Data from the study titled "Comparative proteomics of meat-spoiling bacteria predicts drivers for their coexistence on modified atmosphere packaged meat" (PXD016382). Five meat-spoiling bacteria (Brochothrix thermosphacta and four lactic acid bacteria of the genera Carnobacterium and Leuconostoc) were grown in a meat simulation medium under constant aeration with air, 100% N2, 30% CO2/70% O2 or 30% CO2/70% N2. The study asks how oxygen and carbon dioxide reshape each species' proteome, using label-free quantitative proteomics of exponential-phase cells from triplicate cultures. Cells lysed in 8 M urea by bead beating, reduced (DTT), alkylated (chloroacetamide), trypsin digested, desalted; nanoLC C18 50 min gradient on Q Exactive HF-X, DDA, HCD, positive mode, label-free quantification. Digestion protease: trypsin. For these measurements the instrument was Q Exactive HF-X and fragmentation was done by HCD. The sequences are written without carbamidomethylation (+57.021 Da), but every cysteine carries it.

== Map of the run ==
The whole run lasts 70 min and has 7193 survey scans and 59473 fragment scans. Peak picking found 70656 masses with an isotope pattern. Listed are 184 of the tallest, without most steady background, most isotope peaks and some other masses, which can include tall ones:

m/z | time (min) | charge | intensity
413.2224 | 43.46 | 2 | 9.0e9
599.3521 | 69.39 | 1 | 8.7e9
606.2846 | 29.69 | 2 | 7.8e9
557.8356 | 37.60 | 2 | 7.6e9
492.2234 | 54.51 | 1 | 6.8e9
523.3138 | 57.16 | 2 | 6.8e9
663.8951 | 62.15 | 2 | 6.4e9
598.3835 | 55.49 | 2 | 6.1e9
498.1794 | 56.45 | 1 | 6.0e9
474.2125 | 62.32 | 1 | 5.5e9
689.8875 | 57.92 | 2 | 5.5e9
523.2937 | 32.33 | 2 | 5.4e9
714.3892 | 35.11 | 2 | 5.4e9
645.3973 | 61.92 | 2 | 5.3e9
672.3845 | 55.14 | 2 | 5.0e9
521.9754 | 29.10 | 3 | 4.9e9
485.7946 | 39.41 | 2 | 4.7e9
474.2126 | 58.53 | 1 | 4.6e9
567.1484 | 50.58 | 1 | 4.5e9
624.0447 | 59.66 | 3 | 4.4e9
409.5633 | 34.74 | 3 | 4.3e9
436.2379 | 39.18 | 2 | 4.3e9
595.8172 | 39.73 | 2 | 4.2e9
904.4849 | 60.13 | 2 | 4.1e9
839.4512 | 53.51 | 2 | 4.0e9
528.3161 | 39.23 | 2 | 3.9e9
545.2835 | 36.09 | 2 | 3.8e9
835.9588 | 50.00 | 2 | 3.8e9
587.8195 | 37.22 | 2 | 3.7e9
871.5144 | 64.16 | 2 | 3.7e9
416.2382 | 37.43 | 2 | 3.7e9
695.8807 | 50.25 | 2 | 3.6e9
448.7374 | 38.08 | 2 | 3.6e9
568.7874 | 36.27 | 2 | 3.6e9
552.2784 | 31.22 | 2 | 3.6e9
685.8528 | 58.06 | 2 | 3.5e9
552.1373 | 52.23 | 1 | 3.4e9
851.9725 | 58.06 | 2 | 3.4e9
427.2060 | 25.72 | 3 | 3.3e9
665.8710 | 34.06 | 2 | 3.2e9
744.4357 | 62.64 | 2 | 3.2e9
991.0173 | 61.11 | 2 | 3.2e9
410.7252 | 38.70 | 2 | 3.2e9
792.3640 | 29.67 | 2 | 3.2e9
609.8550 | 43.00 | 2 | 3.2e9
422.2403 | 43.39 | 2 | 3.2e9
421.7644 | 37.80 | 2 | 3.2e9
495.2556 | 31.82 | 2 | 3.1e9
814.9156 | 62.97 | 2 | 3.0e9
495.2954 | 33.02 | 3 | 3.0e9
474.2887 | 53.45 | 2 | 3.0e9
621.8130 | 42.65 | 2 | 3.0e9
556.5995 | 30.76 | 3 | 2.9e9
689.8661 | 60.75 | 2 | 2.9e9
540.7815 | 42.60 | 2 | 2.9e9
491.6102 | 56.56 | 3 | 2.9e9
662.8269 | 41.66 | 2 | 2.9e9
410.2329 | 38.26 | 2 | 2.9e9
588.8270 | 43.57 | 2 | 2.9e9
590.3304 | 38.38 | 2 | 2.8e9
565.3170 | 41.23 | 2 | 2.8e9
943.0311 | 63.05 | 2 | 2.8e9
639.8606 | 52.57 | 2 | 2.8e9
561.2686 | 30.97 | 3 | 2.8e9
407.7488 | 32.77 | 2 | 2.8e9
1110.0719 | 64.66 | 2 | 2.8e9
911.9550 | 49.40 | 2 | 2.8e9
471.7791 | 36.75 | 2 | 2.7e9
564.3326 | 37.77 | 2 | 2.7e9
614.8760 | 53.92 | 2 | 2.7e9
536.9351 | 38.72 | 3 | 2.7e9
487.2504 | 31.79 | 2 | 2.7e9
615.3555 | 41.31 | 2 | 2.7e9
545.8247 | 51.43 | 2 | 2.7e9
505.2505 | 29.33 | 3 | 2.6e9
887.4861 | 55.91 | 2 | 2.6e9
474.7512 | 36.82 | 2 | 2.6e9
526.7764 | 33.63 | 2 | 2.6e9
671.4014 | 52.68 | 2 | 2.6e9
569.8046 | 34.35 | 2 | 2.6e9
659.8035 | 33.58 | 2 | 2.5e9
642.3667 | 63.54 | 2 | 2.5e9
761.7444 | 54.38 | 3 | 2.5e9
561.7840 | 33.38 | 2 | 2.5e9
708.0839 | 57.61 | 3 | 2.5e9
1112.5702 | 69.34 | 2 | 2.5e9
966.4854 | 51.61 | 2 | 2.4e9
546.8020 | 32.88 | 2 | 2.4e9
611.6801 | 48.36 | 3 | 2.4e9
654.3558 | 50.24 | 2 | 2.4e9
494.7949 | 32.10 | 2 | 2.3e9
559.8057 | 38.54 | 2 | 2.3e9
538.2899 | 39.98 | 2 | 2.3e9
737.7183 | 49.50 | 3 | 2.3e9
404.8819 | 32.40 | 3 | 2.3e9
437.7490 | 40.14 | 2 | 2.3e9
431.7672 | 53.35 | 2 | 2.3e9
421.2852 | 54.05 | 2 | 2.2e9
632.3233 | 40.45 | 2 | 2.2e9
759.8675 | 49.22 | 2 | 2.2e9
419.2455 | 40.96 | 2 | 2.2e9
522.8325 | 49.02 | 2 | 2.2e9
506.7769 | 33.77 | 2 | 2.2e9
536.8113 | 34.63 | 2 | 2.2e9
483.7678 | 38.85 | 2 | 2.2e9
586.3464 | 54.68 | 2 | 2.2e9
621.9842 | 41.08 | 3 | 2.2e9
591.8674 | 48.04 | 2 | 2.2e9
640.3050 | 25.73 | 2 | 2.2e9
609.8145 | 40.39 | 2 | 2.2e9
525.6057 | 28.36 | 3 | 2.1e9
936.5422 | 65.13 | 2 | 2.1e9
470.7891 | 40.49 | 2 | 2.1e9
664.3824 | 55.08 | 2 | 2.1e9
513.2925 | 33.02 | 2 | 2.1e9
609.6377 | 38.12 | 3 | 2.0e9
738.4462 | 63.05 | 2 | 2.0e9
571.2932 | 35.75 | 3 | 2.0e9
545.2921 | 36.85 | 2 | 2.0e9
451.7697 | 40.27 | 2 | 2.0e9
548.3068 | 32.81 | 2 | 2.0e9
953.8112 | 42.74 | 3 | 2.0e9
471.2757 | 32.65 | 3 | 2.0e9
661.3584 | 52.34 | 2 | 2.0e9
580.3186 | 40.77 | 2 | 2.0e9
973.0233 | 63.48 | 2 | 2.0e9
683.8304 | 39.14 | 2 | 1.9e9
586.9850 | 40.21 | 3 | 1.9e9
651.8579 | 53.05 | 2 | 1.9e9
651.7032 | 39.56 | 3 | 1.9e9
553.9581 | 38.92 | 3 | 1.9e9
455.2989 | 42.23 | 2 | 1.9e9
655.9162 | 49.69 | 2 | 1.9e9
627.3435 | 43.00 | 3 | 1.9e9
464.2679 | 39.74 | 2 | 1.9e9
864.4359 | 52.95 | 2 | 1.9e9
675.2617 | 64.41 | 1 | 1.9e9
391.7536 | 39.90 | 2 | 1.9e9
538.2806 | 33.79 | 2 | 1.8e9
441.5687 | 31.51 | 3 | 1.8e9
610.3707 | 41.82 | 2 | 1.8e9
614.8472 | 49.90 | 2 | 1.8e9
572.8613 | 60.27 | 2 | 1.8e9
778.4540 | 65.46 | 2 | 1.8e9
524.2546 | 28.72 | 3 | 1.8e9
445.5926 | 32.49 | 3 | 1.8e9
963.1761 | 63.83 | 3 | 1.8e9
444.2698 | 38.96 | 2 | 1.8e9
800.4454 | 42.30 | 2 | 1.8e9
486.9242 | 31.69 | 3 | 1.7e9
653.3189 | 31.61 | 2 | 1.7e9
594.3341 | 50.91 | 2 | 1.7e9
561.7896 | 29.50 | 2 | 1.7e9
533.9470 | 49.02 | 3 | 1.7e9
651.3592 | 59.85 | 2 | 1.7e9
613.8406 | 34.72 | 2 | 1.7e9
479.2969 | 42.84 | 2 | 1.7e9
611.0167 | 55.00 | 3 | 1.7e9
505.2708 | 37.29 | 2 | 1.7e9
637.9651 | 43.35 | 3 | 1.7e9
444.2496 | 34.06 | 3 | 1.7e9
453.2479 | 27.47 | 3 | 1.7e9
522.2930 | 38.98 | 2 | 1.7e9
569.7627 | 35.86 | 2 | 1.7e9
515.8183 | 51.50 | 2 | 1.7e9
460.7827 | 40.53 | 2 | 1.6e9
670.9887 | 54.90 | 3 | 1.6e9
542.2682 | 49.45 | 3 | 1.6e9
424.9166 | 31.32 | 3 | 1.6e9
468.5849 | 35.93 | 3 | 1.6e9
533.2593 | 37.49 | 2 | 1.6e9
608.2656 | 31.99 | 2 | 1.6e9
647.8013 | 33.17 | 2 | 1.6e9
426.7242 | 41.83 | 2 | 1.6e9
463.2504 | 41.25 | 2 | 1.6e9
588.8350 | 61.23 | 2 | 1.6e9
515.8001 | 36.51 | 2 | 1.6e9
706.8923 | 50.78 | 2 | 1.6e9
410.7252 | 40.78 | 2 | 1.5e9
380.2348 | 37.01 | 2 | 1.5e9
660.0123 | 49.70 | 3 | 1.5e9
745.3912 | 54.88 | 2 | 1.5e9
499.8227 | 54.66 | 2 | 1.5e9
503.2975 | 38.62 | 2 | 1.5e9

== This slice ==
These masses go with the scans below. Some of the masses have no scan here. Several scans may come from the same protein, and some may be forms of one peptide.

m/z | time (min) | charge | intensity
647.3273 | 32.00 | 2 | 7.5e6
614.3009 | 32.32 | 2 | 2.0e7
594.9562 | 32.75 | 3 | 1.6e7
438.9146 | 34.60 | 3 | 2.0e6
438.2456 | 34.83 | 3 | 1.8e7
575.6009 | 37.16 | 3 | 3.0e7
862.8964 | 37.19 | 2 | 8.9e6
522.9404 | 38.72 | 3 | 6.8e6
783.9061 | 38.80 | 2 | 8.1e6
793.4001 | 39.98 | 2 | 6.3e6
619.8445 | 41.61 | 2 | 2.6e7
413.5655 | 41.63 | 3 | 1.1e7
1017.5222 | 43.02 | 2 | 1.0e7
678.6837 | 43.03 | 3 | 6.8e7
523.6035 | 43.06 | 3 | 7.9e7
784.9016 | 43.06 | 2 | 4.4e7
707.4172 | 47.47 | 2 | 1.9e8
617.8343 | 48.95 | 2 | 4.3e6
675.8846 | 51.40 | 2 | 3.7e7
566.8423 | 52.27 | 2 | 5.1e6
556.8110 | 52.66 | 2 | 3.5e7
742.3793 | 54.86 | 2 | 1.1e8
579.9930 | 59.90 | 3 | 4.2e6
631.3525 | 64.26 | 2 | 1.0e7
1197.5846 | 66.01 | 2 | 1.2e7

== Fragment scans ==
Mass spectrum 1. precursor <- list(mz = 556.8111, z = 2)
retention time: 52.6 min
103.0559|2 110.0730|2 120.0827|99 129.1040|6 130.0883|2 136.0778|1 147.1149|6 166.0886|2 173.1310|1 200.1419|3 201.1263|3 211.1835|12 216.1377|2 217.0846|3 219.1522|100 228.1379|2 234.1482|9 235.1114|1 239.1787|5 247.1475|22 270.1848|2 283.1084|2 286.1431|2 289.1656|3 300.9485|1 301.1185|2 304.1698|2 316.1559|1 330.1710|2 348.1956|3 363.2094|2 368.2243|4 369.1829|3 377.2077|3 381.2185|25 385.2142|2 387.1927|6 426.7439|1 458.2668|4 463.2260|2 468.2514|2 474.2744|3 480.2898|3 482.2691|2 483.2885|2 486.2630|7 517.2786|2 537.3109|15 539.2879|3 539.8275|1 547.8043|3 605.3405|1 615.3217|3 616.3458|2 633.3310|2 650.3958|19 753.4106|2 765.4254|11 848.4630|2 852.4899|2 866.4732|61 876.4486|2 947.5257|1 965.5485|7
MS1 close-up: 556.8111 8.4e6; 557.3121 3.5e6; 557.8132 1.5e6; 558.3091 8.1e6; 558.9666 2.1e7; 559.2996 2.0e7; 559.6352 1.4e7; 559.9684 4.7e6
Call: FVTDLGVFSK - very high, 99%
Protein: Class I SAM-dependent methyltransferase (CKN69_03555, A0A2R7ZTS2)
Fragment assignments: 147.1149 (y1); 234.1482 (y2); 381.2185 (y3); 480.2898 (y4); 537.3109 (y5); 650.3958 (y6); 765.4254 (y7); 866.4732 (y8); 965.5485 (y9); 247.1475 (b2); 348.1956 (b3); 463.2260 (b4); 633.3310 (b6); 129.1040 (y1-H2O); 130.0883 (y1-NH3); 216.1377 (y2-H2O); 363.2094 (y3-H2O); 848.4630 (y8-H2O); 947.5257 (y9-H2O); 474.2744 (y9-H2O²⁺); 615.3217 (b6-H2O); 219.1522 (a2); 605.3405 (a6); 547.8043 (precursor-H2O²⁺); 173.1310 (internal VT-CO); 201.1263 (internal VT); 217.0846 (internal TD); 235.1114 (internal FS); 270.1848 (internal LGV); 286.1431 (internal DLG); 304.1698 (internal GVF); 316.1559 (internal VTD); 330.1710 (internal TDL); 385.2142 (internal DLGV); 387.1927 (internal TDLG); 120.0827 (immonium F)

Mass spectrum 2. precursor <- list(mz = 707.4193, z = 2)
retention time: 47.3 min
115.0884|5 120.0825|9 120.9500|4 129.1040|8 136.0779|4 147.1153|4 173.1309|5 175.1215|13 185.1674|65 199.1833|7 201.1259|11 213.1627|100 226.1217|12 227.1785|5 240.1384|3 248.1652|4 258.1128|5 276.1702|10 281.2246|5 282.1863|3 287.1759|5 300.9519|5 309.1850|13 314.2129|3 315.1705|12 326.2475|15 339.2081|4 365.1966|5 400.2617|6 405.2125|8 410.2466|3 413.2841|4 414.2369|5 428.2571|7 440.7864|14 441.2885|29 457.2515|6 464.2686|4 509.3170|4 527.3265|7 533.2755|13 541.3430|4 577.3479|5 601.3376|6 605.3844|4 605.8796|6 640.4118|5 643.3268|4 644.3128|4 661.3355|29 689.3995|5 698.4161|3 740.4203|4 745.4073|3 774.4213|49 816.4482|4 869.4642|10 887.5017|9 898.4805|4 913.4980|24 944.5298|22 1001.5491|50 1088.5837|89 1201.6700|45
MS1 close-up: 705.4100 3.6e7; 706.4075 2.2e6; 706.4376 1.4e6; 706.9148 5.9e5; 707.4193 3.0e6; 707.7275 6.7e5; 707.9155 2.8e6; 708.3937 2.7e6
Call: VLLSGGIIQQETR - very high, 99%
Protein: Aspartyl/glutamyl-tRNA(Asn/Gln) amidotransferase subunit B (gatB, A0A2R7ZYQ8)
Fragment assignments: 175.1215 (y1); 276.1702 (y2); 405.2125 (y3); 533.2755 (y4); 661.3355 (y5); 774.4213 (y6); 887.5017 (y7); 944.5298 (y8); 1001.5491 (y9); 1088.5837 (y10); 1201.6700 (y11); 601.3376 (y11²⁺); 213.1627 (b2); 326.2475 (b3); 413.2841 (b4); 527.3265 (b6); 640.4118 (b7); 643.3268 (y5-H2O); 644.3128 (y5-NH3); 509.3170 (b6-H2O); 185.1674 (a2); 698.4161 (precursor-H2O²⁺); 173.1309 (internal LS-CO); 199.1833 (internal LL-CO); 201.1259 (internal LS); 227.1785 (internal LL); 258.1128 (internal QE); 314.2129 (internal LLS); 315.1705 (internal LSGG)

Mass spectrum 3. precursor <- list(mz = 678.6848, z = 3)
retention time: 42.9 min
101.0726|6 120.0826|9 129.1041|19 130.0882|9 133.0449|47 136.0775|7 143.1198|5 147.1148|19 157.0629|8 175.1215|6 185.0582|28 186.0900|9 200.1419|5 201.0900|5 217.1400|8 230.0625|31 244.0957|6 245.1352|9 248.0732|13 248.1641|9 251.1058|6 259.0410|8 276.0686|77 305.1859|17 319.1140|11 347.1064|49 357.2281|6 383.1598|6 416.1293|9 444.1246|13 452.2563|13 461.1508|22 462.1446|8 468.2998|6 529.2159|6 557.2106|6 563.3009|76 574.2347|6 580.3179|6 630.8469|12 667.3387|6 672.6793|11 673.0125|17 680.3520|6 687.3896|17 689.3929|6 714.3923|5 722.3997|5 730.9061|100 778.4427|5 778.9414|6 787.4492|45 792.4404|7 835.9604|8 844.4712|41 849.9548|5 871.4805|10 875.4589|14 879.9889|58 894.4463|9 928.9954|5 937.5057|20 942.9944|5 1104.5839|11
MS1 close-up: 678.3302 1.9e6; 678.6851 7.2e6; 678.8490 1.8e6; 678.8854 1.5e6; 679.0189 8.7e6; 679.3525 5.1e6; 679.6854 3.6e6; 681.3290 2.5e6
Call: CDANISLRPIGQEQFGTK - very high, 99%
Protein: Aspartyl/glutamyl-tRNA(Asn/Gln) amidotransferase subunit B (gatB, A0A2R7ZYQ8)
Fragment assignments: 147.1148 (y1); 248.1641 (y2); 305.1859 (y3); 452.2563 (y4); 580.3179 (y5); 894.4463 (y8); 1104.5839 (y10); 630.8469 (y11²⁺); 687.3896 (y12²⁺); 730.9061 (y13²⁺); 787.4492 (y14²⁺); 844.4712 (y15²⁺); 879.9889 (y16²⁺); 937.5057 (y17²⁺); 276.0686 (b2); 347.1064 (b3); 461.1508 (b4); 574.2347 (b5); 129.1041 (y1-H2O); 130.0882 (y1-NH3); 722.3997 (y13-NH3²⁺); 778.4427 (y14-H2O²⁺); 778.9414 (y14-NH3²⁺); 835.9604 (y15-NH3²⁺); 871.4805 (y16-NH3²⁺); 928.9954 (y17-NH3²⁺); 444.1246 (b4-NH3); 557.2106 (b5-NH3); 133.0449 (a1); 248.0732 (a2); 319.1140 (a3); 672.6793 (precursor-H2O³⁺); 673.0125 (precursor-NH3³⁺); 186.0900 (internal AN); 357.2281 (internal SLR); 101.0726 (immonium Q); 120.0826 (immonium F)

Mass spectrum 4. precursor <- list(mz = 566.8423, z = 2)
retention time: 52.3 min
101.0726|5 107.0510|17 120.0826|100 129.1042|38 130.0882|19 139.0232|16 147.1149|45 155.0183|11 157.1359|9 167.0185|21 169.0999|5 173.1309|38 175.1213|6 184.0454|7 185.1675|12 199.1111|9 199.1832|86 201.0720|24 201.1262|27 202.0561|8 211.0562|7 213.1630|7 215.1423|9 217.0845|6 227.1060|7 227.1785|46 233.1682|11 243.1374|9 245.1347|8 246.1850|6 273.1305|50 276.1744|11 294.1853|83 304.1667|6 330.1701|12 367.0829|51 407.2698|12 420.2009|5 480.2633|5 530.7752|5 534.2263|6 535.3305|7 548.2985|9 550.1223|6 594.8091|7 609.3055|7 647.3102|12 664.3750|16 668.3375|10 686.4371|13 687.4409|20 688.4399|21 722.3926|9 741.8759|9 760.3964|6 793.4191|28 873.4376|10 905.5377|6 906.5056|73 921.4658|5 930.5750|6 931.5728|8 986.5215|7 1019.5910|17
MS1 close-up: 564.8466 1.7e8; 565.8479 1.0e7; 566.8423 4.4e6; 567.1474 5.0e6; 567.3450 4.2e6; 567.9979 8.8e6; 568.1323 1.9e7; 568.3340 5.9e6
Call: ILLEEQFIK - high, 90%; else ILLEEQIFK - very low, 10%
Protein: Cyclic nucleotide-binding domain-containing protein (CKN69_05580, A0A7Z8G4M3)
Fragment assignments (first sequence): 147.1149 (y1); 407.2698 (y3); 535.3305 (y4); 664.3750 (y5); 793.4191 (y6); 906.5056 (y7); 1019.5910 (y8); 227.1785 (b2); 129.1042 (y1-H2O); 130.0882 (y1-NH3); 199.1832 (a2); 534.2263 (internal EEQF); 101.0726 (immonium Q); 120.0826 (immonium F)

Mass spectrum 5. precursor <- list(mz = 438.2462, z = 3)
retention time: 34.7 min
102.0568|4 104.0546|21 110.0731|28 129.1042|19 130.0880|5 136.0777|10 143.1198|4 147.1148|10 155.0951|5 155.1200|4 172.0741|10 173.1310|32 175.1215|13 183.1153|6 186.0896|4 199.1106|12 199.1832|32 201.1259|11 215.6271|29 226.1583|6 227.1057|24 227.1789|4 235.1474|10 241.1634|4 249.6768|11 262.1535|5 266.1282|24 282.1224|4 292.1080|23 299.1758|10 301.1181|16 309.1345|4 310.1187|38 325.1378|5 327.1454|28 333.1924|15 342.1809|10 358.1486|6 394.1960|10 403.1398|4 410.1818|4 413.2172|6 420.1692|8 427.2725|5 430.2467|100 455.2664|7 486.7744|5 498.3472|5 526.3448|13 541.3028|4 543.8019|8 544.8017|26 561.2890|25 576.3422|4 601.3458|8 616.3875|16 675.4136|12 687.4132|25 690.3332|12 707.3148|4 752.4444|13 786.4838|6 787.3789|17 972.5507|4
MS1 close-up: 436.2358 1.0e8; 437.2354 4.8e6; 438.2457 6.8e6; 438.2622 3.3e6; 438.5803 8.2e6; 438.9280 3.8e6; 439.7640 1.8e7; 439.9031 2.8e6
Call: VKNAIPEMPASR - very high, 99%
Protein: Aspartyl/glutamyl-tRNA(Asn/Gln) amidotransferase subunit B (gatB, A0A2R7ZYQ8)
Fragment assignments: 175.1215 (y1); 262.1535 (y2); 333.1924 (y3); 430.2467 (y4); 215.6271 (y4²⁺); 561.2890 (y5); 690.3332 (y6); 394.1960 (y7²⁺); 526.3448 (b5); 752.4444 (b7); 413.2172 (y4-NH3); 498.3472 (a5); 299.1758 (internal NAI); 358.1486 (internal PEM); 427.2725 (internal KNAI); 102.0568 (immonium E); 104.0546 (immonium M)

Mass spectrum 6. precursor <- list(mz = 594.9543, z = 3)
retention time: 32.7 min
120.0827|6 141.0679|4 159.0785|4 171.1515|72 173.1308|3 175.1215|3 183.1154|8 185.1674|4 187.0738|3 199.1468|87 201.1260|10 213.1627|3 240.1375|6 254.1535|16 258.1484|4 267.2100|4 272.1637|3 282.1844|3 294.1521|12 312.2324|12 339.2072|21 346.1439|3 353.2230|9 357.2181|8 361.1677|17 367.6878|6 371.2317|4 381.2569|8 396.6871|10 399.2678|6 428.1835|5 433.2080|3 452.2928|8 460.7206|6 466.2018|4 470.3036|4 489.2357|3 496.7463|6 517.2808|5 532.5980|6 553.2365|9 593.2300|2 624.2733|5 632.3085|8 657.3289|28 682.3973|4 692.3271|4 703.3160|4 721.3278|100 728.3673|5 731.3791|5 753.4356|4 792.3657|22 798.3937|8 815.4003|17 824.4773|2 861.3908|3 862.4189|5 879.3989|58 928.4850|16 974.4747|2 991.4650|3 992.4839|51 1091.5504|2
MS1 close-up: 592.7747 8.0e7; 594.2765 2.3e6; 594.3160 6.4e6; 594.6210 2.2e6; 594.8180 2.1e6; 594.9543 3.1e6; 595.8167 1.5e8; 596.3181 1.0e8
Call: ADPDRHVEMVDVNER picked at isotope +1 - high, 90%
Protein: Class I SAM-dependent methyltransferase (CKN69_03555, A0A2R7ZTS2)
Fragment assignments: 175.1215 (y1); 517.2808 (y4); 632.3085 (y5); 731.3791 (y6); 862.4189 (y7); 991.4650 (y8); 798.3937 (y13²⁺); 532.5980 (y13³⁺); 187.0738 (b2); 692.3271 (b6); 460.7206 (b8²⁺); 159.0785 (a2)

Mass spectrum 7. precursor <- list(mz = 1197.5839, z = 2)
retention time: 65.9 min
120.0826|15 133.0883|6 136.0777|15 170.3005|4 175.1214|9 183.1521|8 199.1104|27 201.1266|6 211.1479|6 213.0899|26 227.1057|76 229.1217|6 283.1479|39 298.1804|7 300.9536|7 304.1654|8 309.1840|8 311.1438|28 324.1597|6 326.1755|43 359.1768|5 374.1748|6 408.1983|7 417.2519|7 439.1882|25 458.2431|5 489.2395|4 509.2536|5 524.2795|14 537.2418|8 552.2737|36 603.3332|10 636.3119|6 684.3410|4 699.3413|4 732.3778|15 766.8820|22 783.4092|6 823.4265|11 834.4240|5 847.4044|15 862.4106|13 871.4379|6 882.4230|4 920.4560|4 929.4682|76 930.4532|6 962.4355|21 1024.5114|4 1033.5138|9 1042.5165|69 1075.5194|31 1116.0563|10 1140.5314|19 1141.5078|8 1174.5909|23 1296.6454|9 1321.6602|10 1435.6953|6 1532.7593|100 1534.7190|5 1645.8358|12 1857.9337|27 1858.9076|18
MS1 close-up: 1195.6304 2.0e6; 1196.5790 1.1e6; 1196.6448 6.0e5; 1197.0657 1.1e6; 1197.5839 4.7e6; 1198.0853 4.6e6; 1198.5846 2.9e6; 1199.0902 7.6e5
Call: YFPEPDLPNFVIDDEWIER - very high, 99%
Protein: Aspartyl/glutamyl-tRNA(Asn/Gln) amidotransferase subunit B (gatB, A0A2R7ZYQ8)
Fragment assignments: 175.1214 (y1); 304.1654 (y2); 417.2519 (y3); 603.3332 (y4); 732.3778 (y5); 847.4044 (y6); 962.4355 (y7); 1075.5194 (y8); 1174.5909 (y9); 1321.6602 (y10); 1435.6953 (y11); 1532.7593 (y12); 766.8820 (y12²⁺); 1645.8358 (y13); 823.4265 (y13²⁺); 1857.9337 (y15); 929.4682 (y15²⁺); 1042.5165 (y17²⁺); 1116.0563 (y18²⁺); 311.1438 (b2); 408.1983 (b3); 537.2418 (b4); 862.4106 (b7); 920.4560 (y15-H2O²⁺); 1033.5138 (y17-H2O²⁺); 283.1479 (a2); 183.1521 (internal LP-CO); 199.1104 (internal PE-CO); 201.1266 (internal DL-CO); 211.1479 (internal LP); 213.0899 (internal PD); 227.1057 (internal PE); 229.1217 (internal DL); 324.1597 (internal PEP); 326.1755 (internal PDL); 359.1768 (internal PNF); 374.1748 (internal FPE); 439.1882 (internal PEPD); 458.2431 (internal PNFV); 552.2737 (internal PEPDL); 684.3410 (internal PDLPNF); 120.0826 (immonium F); 136.0777 (immonium Y)

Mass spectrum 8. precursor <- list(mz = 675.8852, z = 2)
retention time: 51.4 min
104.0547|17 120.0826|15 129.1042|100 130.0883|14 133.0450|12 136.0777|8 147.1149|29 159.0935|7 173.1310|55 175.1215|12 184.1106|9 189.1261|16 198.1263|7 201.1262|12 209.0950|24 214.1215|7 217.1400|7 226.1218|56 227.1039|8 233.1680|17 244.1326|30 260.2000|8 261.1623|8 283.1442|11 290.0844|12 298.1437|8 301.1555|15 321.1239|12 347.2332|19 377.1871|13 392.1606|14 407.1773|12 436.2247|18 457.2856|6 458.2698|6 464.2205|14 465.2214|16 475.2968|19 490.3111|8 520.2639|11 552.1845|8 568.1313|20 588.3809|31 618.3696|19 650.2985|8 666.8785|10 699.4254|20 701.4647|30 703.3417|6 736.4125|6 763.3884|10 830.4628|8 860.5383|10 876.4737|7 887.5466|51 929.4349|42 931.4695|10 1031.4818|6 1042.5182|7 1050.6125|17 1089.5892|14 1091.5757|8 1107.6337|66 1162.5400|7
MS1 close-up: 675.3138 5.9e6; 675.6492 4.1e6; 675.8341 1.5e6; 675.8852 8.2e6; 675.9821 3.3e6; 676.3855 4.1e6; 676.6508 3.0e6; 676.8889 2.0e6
Call: DKGYWIIQSIK - very high, 99%
Protein: Class I SAM-dependent methyltransferase (CKN69_03555, A0A2R7ZTS2)
Fragment assignments: 147.1149 (y1); 260.2000 (y2); 347.2332 (y3); 475.2968 (y4); 588.3809 (y5); 701.4647 (y6); 887.5466 (y7); 1050.6125 (y8); 1107.6337 (y9); 618.3696 (y10²⁺); 244.1326 (b2); 301.1555 (b3); 464.2205 (b4); 650.2985 (b5); 763.3884 (b6); 876.4737 (b7); 1091.5757 (b9); 129.1042 (y1-H2O); 130.0883 (y1-NH3); 457.2856 (y4-H2O); 458.2698 (y4-NH3); 226.1218 (b2-H2O); 227.1039 (b2-NH3); 283.1442 (b3-H2O); 436.2247 (a4); 666.8785 (precursor-H2O²⁺); 173.1310 (internal SI-CO); 201.1262 (internal SI); 407.1773 (internal GYW); 520.2639 (internal GYWI); 136.0777 (immonium Y); 159.0935 (immonium W)

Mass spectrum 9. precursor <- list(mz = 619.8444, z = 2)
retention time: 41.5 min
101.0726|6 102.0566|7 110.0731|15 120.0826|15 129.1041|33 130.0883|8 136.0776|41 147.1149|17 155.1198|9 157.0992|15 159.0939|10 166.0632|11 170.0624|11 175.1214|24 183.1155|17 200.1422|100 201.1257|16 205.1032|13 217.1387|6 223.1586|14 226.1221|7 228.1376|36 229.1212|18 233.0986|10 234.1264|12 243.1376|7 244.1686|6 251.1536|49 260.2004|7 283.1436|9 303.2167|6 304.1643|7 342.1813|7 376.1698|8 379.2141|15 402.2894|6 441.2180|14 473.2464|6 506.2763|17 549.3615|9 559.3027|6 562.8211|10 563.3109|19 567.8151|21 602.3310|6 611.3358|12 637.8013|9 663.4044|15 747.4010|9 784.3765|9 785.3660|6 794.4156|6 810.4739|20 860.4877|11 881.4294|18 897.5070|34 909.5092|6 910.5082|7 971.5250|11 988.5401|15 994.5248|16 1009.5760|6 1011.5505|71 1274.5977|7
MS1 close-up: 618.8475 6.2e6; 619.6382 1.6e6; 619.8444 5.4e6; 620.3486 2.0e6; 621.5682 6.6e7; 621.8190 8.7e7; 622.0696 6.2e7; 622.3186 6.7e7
Call: NLNSFNFVKR - very high, 99%
Protein: Aspartyl/glutamyl-tRNA(Asn/Gln) amidotransferase subunit B (gatB, A0A2R7ZYQ8)
Fragment assignments: 175.1214 (y1); 303.2167 (y2); 402.2894 (y3); 549.3615 (y4); 663.4044 (y5); 810.4739 (y6); 897.5070 (y7); 1011.5505 (y8); 506.2763 (y8²⁺); 562.8211 (y9²⁺); 228.1376 (b2); 342.1813 (b3); 994.5248 (y8-NH3); 200.1422 (a2); 611.3358 (precursor-NH3²⁺); 120.0826 (immonium F)

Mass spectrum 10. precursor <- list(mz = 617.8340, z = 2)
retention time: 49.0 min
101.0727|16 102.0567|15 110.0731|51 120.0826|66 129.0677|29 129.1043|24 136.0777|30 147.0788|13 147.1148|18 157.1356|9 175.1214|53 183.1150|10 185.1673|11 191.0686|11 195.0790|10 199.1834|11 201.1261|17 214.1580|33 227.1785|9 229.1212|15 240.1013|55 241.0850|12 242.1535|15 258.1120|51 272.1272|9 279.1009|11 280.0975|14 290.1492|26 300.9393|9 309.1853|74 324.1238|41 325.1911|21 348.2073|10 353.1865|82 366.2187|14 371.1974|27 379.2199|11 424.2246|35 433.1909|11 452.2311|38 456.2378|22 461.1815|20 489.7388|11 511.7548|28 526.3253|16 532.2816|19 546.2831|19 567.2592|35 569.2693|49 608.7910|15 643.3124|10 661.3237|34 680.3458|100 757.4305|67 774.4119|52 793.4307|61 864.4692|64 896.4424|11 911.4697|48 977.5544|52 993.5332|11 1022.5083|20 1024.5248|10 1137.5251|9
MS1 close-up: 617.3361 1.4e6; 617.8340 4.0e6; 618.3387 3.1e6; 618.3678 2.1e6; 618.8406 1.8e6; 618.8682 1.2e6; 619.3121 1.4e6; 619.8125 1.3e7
Call: EQLAILDYNR - very high, 99%
Protein: DUF1015 domain-containing protein (CKN69_00600, A0A7Z8D3L2)
Fragment assignments: 175.1214 (y1); 452.2311 (y3); 567.2592 (y4); 680.3458 (y5); 793.4307 (y6); 864.4692 (y7); 977.5544 (y8); 258.1120 (b2); 371.1974 (b3); 240.1013 (b2-H2O); 241.0850 (b2-NH3); 353.1865 (b3-H2O); 424.2246 (b4-H2O); 102.0567 (a1); 101.0727 (immonium Q); 136.0777 (immonium Y)

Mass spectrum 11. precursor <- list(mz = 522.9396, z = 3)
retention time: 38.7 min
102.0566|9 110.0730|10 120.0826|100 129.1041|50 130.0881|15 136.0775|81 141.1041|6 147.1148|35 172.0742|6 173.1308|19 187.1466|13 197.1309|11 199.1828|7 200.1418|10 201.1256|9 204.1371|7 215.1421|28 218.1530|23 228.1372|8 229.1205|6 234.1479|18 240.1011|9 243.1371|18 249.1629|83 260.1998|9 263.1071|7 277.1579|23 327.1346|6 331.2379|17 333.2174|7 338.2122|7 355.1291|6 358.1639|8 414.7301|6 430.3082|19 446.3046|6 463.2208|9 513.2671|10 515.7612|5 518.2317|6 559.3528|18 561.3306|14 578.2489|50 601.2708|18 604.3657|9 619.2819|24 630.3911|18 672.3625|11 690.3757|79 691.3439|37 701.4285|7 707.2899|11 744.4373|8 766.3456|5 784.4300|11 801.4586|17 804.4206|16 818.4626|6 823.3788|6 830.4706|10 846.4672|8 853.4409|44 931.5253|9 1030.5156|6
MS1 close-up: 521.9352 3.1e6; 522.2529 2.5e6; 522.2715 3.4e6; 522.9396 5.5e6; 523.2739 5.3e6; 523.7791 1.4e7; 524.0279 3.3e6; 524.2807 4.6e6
Call: KMEETFGNAEVIAK - very high, 99%
Protein: Class I SAM-dependent methyltransferase (CKN69_03555, A0A2R7ZTS2)
Fragment assignments: 147.1148 (y1); 218.1530 (y2); 331.2379 (y3); 430.3082 (y4); 559.3528 (y5); 630.3911 (y6); 744.4373 (y7); 801.4586 (y8); 518.2317 (b4); 619.2819 (b5); 823.3788 (b7); 129.1041 (y1-H2O); 130.0881 (y1-NH3); 200.1418 (y2-H2O); 201.1256 (y2-NH3); 784.4300 (y8-NH3); 601.2708 (b5-H2O); 102.0566 (immonium E); 120.0826 (immonium F)

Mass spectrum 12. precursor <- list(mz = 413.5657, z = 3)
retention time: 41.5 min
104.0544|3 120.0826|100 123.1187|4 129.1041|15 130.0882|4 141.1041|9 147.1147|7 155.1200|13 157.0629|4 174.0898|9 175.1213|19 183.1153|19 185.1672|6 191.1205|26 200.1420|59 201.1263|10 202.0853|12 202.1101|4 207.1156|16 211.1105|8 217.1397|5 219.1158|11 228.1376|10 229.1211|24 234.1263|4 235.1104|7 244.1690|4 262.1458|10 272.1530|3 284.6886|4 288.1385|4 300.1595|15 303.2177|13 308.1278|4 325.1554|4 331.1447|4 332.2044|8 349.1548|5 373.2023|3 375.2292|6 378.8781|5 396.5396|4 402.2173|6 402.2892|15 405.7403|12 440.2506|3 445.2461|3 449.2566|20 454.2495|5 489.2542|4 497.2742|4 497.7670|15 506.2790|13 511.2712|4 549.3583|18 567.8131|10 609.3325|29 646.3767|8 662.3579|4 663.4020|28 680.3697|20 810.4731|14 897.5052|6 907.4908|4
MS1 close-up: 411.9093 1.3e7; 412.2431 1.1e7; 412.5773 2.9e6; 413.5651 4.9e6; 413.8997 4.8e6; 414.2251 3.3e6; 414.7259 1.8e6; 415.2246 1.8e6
The same neutral mass as scan 9, in a different charge state and at about the same time. Shared peaks include that scan's y1, y2, y3, y4, y5, y6, y7 and y8²⁺.
Call: NLNSFNFVKR - very high, 99%
Protein: Aspartyl/glutamyl-tRNA(Asn/Gln) amidotransferase subunit B (gatB, A0A2R7ZYQ8)
Fragment assignments: 175.1213 (y1); 303.2177 (y2); 402.2892 (y3); 549.3583 (y4); 663.4020 (y5); 332.2044 (y5²⁺); 810.4731 (y6); 405.7403 (y6²⁺); 897.5052 (y7); 449.2566 (y7²⁺); 506.2790 (y8²⁺); 228.1376 (b2); 646.3767 (y5-NH3); 440.2506 (y7-H2O²⁺); 497.2742 (y8-H2O²⁺); 497.7670 (y8-NH3²⁺); 211.1105 (b2-NH3); 325.1554 (b3-NH3); 200.1420 (a2); 174.0898 (internal NS-CO); 202.0853 (internal NS); 207.1156 (internal SF-CO); 235.1104 (internal SF); 331.1447 (internal NSF-H2O); 349.1548 (internal NSF); 120.0826 (immonium F)

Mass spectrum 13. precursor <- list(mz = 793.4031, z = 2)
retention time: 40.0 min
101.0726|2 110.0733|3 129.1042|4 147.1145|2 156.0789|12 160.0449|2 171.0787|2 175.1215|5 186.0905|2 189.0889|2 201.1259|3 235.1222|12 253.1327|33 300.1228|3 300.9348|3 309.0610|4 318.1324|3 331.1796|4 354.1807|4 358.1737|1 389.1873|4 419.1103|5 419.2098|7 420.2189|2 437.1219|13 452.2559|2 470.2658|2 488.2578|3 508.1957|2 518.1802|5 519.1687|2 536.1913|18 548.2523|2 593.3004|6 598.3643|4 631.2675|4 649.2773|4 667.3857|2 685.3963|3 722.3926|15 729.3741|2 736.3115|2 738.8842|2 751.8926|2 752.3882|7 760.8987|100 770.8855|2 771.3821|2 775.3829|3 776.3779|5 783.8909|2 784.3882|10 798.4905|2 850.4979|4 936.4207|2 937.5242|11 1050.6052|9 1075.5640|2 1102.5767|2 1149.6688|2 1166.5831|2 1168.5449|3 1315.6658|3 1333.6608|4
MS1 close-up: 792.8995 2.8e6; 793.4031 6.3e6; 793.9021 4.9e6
Call: RFDETTGETILM(+15.99)R picked at isotope +1 - very low, 35%; else another sequence or form - moderate, 65%
Protein: Aspartyl/glutamyl-tRNA(Asn/Gln) amidotransferase subunit B (gatB, A0A2R7ZYQ8), if the peptide is right
Fragment assignments: 175.1215 (y1); 1166.5831 (y10); 419.2098 (b3); 548.2523 (b4); 936.4207 (b8); 760.8987 (precursor-CH4SO²⁺); 783.8909 (precursor-H2O²⁺); 784.3882 (precursor-NH3²⁺)

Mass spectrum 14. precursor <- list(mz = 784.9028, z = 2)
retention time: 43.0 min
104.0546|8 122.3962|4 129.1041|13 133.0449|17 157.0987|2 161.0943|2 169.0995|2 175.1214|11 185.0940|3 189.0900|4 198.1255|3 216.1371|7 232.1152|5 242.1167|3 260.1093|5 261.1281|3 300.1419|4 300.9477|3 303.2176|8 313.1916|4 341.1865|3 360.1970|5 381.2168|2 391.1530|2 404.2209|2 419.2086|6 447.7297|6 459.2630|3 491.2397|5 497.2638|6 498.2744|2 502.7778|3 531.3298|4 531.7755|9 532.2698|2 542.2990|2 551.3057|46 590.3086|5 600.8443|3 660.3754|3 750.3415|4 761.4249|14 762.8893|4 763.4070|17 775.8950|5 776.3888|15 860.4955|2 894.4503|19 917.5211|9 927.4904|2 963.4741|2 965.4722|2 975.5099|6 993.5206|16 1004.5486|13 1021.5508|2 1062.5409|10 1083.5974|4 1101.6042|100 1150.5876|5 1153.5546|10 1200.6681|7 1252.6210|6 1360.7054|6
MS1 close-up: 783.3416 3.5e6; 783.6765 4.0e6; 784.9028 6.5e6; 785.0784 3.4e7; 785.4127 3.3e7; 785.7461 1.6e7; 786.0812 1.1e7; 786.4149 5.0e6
Call: RFDETTGETILMR - high, 90%
Protein: Aspartyl/glutamyl-tRNA(Asn/Gln) amidotransferase subunit B (gatB, A0A2R7ZYQ8)
Fragment assignments: 175.1214 (y1); 1021.5508 (y9); 1150.5876 (y10); 419.2086 (b3); 750.3415 (b6); 775.8950 (precursor-H2O²⁺); 776.3888 (precursor-NH3²⁺); 104.0546 (immonium M)
Apparently also in the isolation window: TSSKPYVMVCVPSGVTEVEKR (3+, m/z 785.08): 189.0900 (b2); 303.2176 (y2); 404.2209 (b4); 531.3298 (y4); 660.3754 (y5); 761.4249 (y6); 763.4070 (b7); 860.4955 (y7); 894.4503 (b8); 917.5211 (y8); 993.5206 (b9); 1004.5486 (y9); 1101.6042 (y10); 1153.5546 (b10); 1200.6681 (y11); 1252.6210 (b11); 1360.7054 (y12)

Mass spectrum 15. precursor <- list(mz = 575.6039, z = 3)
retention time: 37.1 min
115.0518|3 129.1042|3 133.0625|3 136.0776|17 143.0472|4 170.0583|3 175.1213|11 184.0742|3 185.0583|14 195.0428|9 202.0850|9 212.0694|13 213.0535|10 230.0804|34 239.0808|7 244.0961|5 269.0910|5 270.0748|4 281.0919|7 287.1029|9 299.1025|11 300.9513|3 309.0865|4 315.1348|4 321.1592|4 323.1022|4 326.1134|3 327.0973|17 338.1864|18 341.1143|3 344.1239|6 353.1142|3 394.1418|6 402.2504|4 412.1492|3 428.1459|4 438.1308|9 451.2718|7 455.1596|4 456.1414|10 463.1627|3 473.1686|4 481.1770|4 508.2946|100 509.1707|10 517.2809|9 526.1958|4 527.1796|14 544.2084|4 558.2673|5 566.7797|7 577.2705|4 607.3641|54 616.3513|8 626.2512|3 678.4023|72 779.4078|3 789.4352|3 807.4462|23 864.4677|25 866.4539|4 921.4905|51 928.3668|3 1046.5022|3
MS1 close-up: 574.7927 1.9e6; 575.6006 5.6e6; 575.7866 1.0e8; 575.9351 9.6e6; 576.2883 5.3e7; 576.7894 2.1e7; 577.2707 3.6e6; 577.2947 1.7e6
Call: NNHGTDGYSYVDLNR - high, 90%
Protein: Aspartyl/glutamyl-tRNA(Asn/Gln) amidotransferase subunit B (gatB, A0A2R7ZYQ8)
Fragment assignments: 175.1213 (y1); 402.2504 (y3); 517.2809 (y4); 616.3513 (y5); 779.4078 (y6); 866.4539 (y7); 212.0694 (b2-NH3); 928.3668 (b9-H2O); 136.0776 (immonium Y)
Apparently also in the isolation window: DNGGEAVGLYR (2+, m/z 575.79): 230.0804 (b2); 287.1029 (b3); 338.1864 (y2); 344.1239 (b4); 451.2718 (y3); 473.1686 (b5); 508.2946 (y4); 544.2084 (b6); 607.3641 (y5); 678.4023 (y6); 807.4462 (y7); 864.4677 (y8); 921.4905 (y9)

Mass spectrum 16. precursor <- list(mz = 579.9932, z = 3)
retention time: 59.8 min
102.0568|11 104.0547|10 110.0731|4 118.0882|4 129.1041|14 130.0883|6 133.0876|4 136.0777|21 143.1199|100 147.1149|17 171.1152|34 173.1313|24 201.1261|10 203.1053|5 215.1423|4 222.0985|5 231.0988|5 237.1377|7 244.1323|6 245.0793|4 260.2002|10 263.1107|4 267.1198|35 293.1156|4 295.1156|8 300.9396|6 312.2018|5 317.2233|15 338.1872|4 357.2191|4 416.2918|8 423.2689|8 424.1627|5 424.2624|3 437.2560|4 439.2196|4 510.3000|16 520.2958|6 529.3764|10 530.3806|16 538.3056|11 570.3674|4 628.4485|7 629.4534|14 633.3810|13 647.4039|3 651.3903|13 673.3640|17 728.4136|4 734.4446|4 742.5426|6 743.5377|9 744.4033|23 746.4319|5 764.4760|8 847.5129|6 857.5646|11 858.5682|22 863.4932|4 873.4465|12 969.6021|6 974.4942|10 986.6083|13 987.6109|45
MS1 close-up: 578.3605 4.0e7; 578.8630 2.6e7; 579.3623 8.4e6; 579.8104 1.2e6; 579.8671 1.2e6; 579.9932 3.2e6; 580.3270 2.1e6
Call: TVVHTILTEAYSYLK - very high, 99%
Protein: Class I SAM-dependent methyltransferase (CKN69_03555, A0A2R7ZTS2)
Fragment assignments: 147.1149 (y1); 260.2002 (y2); 423.2689 (y3); 510.3000 (y4); 673.3640 (y5); 744.4033 (y6); 873.4465 (y7); 974.4942 (y8); 201.1261 (b2); 437.2560 (b4); 538.3056 (b5); 651.3903 (b6); 764.4760 (b7); 129.1041 (y1-H2O); 130.0883 (y1-NH3); 520.2958 (b5-H2O); 633.3810 (b6-H2O); 847.5129 (b8-H2O); 424.2624 (b8-H2O²⁺); 173.1313 (a2); 338.1872 (internal VHT); 102.0568 (immonium E); 110.0731 (immonium H); 136.0777 (immonium Y)

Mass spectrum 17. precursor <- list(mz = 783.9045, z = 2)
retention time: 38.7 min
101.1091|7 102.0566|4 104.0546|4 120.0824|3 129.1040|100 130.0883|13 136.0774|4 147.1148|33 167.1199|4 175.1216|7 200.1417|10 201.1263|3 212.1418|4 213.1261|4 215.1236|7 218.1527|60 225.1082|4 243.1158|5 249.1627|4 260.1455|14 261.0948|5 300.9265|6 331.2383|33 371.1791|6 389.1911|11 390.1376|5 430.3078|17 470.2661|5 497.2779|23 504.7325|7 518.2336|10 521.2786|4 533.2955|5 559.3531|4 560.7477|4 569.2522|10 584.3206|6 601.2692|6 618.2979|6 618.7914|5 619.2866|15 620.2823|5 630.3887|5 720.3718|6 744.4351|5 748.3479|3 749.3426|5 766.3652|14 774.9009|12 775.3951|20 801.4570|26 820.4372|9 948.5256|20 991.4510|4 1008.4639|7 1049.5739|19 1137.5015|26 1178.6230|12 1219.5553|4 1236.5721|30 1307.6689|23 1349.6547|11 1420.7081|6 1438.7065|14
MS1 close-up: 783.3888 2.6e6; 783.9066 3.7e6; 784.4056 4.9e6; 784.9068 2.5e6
Same neutral mass as scan 11, in a different charge state and at about the same time. The peaks in common include that scan's y1, y2, y3, y4, y5, y6, y7 and y8.
Call: KMEETFGNAEVIAK - very high, 99%
Protein: Class I SAM-dependent methyltransferase (CKN69_03555, A0A2R7ZTS2)
Fragment assignments: 147.1148 (y1); 218.1527 (y2); 331.2383 (y3); 430.3078 (y4); 559.3531 (y5); 630.3887 (y6); 744.4351 (y7); 801.4570 (y8); 948.5256 (y9); 1049.5739 (y10); 1178.6230 (y11); 1307.6689 (y12); 1438.7065 (y13); 260.1455 (b2); 389.1911 (b3); 518.2336 (b4); 619.2866 (b5); 1008.4639 (b9); 504.7325 (b9²⁺); 1137.5015 (b10); 569.2522 (b10²⁺); 1236.5721 (b11); 618.7914 (b11²⁺); 1349.6547 (b12); 1420.7081 (b13); 129.1040 (y1-H2O); 130.0883 (y1-NH3); 200.1417 (y2-H2O); 201.1263 (y2-NH3); 243.1158 (b2-NH3); 371.1791 (b3-H2O); 601.2692 (b5-H2O); 748.3479 (b6-H2O); 560.7477 (b10-NH3²⁺); 1219.5553 (b11-NH3); 101.1091 (a1); 774.9009 (precursor-H2O²⁺); 775.3951 (precursor-NH3²⁺); 261.0948 (internal ME); 390.1376 (internal MEE); 102.0566 (immonium E); 104.0546 (immonium M); 120.0824 (immonium F)

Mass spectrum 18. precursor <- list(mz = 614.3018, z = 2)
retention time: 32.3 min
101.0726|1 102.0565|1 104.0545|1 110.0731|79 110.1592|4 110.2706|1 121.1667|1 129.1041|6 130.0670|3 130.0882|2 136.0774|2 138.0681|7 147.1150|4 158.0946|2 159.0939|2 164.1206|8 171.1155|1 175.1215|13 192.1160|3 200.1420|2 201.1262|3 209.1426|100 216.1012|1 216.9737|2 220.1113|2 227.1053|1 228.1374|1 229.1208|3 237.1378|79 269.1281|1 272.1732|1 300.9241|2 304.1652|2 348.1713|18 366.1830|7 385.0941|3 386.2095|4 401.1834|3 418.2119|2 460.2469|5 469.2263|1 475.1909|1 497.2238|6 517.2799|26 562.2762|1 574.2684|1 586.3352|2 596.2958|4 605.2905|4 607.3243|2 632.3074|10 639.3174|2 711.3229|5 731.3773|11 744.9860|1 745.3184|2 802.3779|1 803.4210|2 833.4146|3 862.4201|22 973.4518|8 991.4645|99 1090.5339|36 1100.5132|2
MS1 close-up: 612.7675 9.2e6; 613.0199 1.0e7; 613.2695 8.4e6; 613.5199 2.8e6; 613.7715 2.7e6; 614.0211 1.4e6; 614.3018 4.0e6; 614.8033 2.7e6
Call: HVEMVDVNER - very high, 99%
Protein: Class I SAM-dependent methyltransferase (CKN69_03555, A0A2R7ZTS2)
Fragment assignments: 175.1215 (y1); 304.1652 (y2); 418.2119 (y3); 517.2799 (y4); 632.3074 (y5); 731.3773 (y6); 862.4201 (y7); 991.4645 (y8); 1090.5339 (y9); 237.1378 (b2); 366.1830 (b3); 497.2238 (b4); 596.2958 (b5); 711.3229 (b6); 158.0946 (y1-NH3); 401.1834 (y3-NH3); 973.4518 (y8-H2O); 348.1713 (b3-H2O); 209.1426 (a2); 469.2263 (a4); 605.2905 (precursor-H2O²⁺); 201.1262 (internal VE-CO); 229.1208 (internal VE); 475.1909 (internal EMVD); 102.0565 (immonium E); 104.0545 (immonium M); 110.0731 (immonium H)

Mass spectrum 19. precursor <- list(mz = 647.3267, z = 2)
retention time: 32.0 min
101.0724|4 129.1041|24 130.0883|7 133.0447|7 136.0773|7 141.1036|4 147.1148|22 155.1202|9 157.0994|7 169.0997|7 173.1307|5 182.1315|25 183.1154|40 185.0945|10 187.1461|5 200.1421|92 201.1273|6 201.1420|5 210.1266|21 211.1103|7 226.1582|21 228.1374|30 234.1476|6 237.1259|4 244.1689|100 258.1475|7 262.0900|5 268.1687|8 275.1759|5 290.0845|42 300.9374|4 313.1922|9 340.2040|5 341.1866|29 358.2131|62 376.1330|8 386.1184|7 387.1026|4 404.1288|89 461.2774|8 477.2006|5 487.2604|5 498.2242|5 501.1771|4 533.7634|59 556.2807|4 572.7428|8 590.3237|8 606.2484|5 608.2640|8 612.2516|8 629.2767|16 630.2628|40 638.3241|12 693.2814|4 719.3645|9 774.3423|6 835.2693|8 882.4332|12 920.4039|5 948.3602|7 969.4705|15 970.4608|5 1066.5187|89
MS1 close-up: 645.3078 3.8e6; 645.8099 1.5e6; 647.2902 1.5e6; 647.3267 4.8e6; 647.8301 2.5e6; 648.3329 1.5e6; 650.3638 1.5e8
Call: QVPSYEESVQK - very high, 99%
Protein: Cyclic nucleotide-binding domain-containing protein (CKN69_05580, A0A7Z8G4M3)
Fragment assignments: 147.1148 (y1); 275.1759 (y2); 461.2774 (y4); 590.3237 (y5); 719.3645 (y6); 882.4332 (y7); 969.4705 (y8); 1066.5187 (y9); 533.7634 (y9²⁺); 228.1374 (b2); 920.4039 (b8); 129.1041 (y1-H2O); 130.0883 (y1-NH3); 258.1475 (y2-NH3); 210.1266 (b2-H2O); 211.1103 (b2-NH3); 101.0724 (a1); 200.1421 (a2); 638.3241 (precursor-H2O²⁺); 477.2006 (internal PSYE); 606.2484 (internal PSYEE); 693.2814 (internal PSYEES); 136.0773 (immonium Y)

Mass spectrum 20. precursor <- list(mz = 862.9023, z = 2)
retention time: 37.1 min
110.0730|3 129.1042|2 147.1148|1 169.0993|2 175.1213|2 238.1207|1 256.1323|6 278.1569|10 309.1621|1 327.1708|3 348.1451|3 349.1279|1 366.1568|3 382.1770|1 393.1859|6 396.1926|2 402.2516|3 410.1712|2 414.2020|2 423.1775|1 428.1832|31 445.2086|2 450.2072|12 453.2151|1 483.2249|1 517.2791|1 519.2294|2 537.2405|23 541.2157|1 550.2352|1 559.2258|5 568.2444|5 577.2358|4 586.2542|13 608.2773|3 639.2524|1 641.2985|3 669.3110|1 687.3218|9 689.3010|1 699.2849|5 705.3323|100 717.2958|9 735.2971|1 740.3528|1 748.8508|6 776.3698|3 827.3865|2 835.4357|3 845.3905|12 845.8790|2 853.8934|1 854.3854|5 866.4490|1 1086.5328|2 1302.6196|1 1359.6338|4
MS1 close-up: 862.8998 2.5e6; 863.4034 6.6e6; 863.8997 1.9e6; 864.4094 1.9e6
The same neutral mass as scan 15, in a different charge state and at about the same time. The peaks in common include that scan's y1, y3, y4 and y7.
Call: NNHGTDGYSYVDLNR - high, 90%
Protein: Aspartyl/glutamyl-tRNA(Asn/Gln) amidotransferase subunit B (gatB, A0A2R7ZYQ8)
Fragment assignments: 175.1213 (y1); 402.2516 (y3); 517.2791 (y4); 866.4490 (y7); 1086.5328 (y9); 1302.6196 (y11); 1359.6338 (y12); 748.8508 (y13²⁺); 366.1568 (b3); 423.1775 (b4); 639.2524 (b6); 348.1451 (b3-H2O); 349.1279 (b3-NH3); 853.8934 (precursor-H2O²⁺); 854.3854 (precursor-NH3²⁺); 110.0730 (immonium H)

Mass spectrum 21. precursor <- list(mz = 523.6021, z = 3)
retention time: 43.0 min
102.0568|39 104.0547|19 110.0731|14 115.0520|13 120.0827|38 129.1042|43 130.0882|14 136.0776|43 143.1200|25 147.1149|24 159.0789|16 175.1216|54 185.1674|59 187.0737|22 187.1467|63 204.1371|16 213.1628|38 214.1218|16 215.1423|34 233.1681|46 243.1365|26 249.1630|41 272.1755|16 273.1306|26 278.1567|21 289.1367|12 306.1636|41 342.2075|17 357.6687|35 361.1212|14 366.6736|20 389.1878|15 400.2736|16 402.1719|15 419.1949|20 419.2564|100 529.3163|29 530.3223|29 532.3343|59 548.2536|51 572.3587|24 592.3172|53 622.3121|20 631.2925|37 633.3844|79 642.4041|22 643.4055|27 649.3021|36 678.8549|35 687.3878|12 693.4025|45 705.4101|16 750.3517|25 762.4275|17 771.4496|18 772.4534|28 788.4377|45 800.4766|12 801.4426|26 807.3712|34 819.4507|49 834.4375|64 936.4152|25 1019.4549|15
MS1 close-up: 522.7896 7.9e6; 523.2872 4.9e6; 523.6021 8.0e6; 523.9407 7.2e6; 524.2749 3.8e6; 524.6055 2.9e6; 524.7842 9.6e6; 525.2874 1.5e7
Call: RFDETTGETILMR - very high, 99%
Protein: Aspartyl/glutamyl-tRNA(Asn/Gln) amidotransferase subunit B (gatB, A0A2R7ZYQ8)
Fragment assignments: 175.1216 (y1); 306.1636 (y2); 532.3343 (y4); 633.3844 (y5); 762.4275 (y6); 819.4507 (y7); 548.2536 (b4); 649.3021 (b5); 750.3517 (b6); 807.3712 (b7); 936.4152 (b8); 289.1367 (y2-NH3); 801.4426 (y7-H2O); 631.2925 (b5-H2O); 366.6736 (b6-H2O²⁺); 1019.4549 (b9-H2O); 102.0568 (immonium E); 104.0547 (immonium M); 120.0827 (immonium F)

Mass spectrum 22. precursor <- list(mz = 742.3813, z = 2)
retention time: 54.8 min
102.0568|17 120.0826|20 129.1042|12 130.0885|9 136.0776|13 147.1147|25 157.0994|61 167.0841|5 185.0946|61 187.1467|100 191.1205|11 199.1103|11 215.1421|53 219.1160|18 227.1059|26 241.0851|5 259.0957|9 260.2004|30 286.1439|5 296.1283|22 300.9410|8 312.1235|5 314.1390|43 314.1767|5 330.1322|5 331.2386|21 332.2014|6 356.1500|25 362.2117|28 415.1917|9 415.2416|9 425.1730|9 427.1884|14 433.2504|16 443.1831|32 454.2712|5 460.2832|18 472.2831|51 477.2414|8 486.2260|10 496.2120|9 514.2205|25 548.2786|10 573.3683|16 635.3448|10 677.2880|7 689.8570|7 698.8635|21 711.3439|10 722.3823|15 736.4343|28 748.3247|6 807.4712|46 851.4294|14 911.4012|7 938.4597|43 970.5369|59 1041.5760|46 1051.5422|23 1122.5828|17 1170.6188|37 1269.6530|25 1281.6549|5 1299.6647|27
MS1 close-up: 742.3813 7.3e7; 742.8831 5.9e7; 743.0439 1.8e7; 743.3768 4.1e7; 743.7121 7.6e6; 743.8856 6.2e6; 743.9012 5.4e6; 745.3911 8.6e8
Call: SPEEAYAYLEALK - very high, 99%
Protein: Aspartyl/glutamyl-tRNA(Asn/Gln) amidotransferase subunit B (gatB, A0A2R7ZYQ8)
Fragment assignments: 147.1147 (y1); 260.2004 (y2); 331.2386 (y3); 460.2832 (y4); 573.3683 (y5); 736.4343 (y6); 807.4712 (y7); 970.5369 (y8); 1041.5760 (y9); 1170.6188 (y10); 1299.6647 (y11); 698.8635 (y12²⁺); 185.0946 (b2); 314.1390 (b3); 443.1831 (b4); 514.2205 (b5); 677.2880 (b6); 748.3247 (b7); 129.1042 (y1-H2O); 130.0885 (y1-NH3); 1281.6549 (y11-H2O); 689.8570 (y12-H2O²⁺); 167.0841 (b2-H2O); 296.1283 (b3-H2O); 425.1730 (b4-H2O); 496.2120 (b5-H2O); 157.0994 (a2); 286.1439 (a3); 486.2260 (a5); 199.1103 (internal PE-CO); 227.1059 (internal PE); 241.0851 (internal EE-H2O); 259.0957 (internal EE); 312.1235 (internal EEA-H2O); 314.1767 (internal LEA); 330.1322 (internal EEA); 356.1500 (internal PEE); 427.1884 (internal PEEA); 477.2414 (internal AYLE); 102.0568 (immonium E); 136.0776 (immonium Y)

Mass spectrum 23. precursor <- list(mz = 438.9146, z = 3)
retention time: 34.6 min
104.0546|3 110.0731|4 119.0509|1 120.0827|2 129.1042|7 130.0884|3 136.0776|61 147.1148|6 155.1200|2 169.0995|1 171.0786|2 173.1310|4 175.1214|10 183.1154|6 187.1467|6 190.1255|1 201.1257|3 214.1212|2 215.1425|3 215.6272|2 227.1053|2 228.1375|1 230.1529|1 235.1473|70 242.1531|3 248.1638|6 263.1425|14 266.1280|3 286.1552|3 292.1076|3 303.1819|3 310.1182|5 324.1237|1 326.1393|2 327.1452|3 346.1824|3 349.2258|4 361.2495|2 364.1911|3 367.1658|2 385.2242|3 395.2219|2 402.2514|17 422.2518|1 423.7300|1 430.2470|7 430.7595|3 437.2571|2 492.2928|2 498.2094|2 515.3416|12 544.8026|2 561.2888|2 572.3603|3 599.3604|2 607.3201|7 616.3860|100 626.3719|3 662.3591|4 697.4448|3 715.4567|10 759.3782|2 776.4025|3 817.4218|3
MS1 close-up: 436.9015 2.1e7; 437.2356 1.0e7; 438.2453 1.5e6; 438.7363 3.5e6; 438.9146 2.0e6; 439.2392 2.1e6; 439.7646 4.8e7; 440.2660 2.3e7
Call: VKNAIPEMPASR picked at isotope +2 - low, 50%; else another sequence or form - low, 50%
Protein: Aspartyl/glutamyl-tRNA(Asn/Gln) amidotransferase subunit B (gatB, A0A2R7ZYQ8), if the peptide is right
Fragment assignments: 175.1214 (y1); 430.2470 (y4); 215.6272 (y4²⁺); 561.2888 (y5); 104.0546 (immonium M)

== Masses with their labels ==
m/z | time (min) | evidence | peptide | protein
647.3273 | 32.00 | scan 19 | QVPSYEESVQK | Cyclic nucleotide-binding domain-containing protein (A0A7Z8G4M3)
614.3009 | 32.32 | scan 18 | HVEMVDVNER | Class I SAM-dependent methyltransferase (A0A2R7ZTS2)
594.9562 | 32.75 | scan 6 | ADPDRHVEMVDVNER picked at isotope +1 | Class I SAM-dependent methyltransferase (A0A2R7ZTS2)
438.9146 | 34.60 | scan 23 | VKNAIPEMPASR picked at isotope +2 (only a guess) | gatB, if the peptide is right
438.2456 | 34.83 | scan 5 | VKNAIPEMPASR | gatB
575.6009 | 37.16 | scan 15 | NNHGTDGYSYVDLNR | gatB
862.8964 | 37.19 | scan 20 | NNHGTDGYSYVDLNR | gatB
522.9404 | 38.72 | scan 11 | KMEETFGNAEVIAK | Class I SAM-dependent methyltransferase (A0A2R7ZTS2)
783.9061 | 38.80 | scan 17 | KMEETFGNAEVIAK | Class I SAM-dependent methyltransferase (A0A2R7ZTS2)
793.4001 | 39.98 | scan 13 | RFDETTGETILM(+15.99)R picked at isotope +1 (only a guess) | gatB, if the peptide is right
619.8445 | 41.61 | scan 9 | NLNSFNFVKR | gatB
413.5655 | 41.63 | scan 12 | NLNSFNFVKR | gatB
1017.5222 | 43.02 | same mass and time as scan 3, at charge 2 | CDANISLRPIGQEQFGTK | gatB
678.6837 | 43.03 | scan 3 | CDANISLRPIGQEQFGTK | gatB
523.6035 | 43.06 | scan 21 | RFDETTGETILMR | gatB
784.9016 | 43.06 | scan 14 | RFDETTGETILMR | gatB
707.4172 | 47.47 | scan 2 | VLLSGGIIQQETR | gatB
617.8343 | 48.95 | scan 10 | EQLAILDYNR | DUF1015 domain-containing protein (A0A7Z8D3L2)
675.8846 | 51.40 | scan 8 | DKGYWIIQSIK | Class I SAM-dependent methyltransferase (A0A2R7ZTS2)
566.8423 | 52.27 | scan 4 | ILLEEQFIK | Cyclic nucleotide-binding domain-containing protein (A0A7Z8G4M3)
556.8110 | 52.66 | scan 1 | FVTDLGVFSK | Class I SAM-dependent methyltransferase (A0A2R7ZTS2)
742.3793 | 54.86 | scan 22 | SPEEAYAYLEALK | gatB
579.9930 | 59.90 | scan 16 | TVVHTILTEAYSYLK | Class I SAM-dependent methyltransferase (A0A2R7ZTS2)
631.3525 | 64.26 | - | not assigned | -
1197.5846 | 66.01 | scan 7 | YFPEPDLPNFVIDDEWIER | gatB

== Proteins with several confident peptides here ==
- Scans 1, 6, 8, 11, 16, 17 and 18: 6 peptides of Class I SAM-dependent methyltransferase (CKN69_03555, A0A2R7ZTS2). These scans cover residues 30-39, 80-94, 141-155 and 176-200 of its 202 residues.
- Scans 2, 3, 5, 7, 9, 12, 14, 15, 20, 21 and 22: 8 peptides of Aspartyl/glutamyl-tRNA(Asn/Gln) amidotransferase subunit B (gatB, A0A2R7ZYQ8). These scans cover residues 130-144, 160-172, 192-209, 214-223, 235-260 and 270-300 of its 476 residues. Scans 13 and 23 may belong here too.
- Scans 4 and 19: 2 peptides of Cyclic nucleotide-binding domain-containing protein (CKN69_05580, A0A7Z8G4M3). These scans cover residues 20-30 and 202-210 of its 222 residues.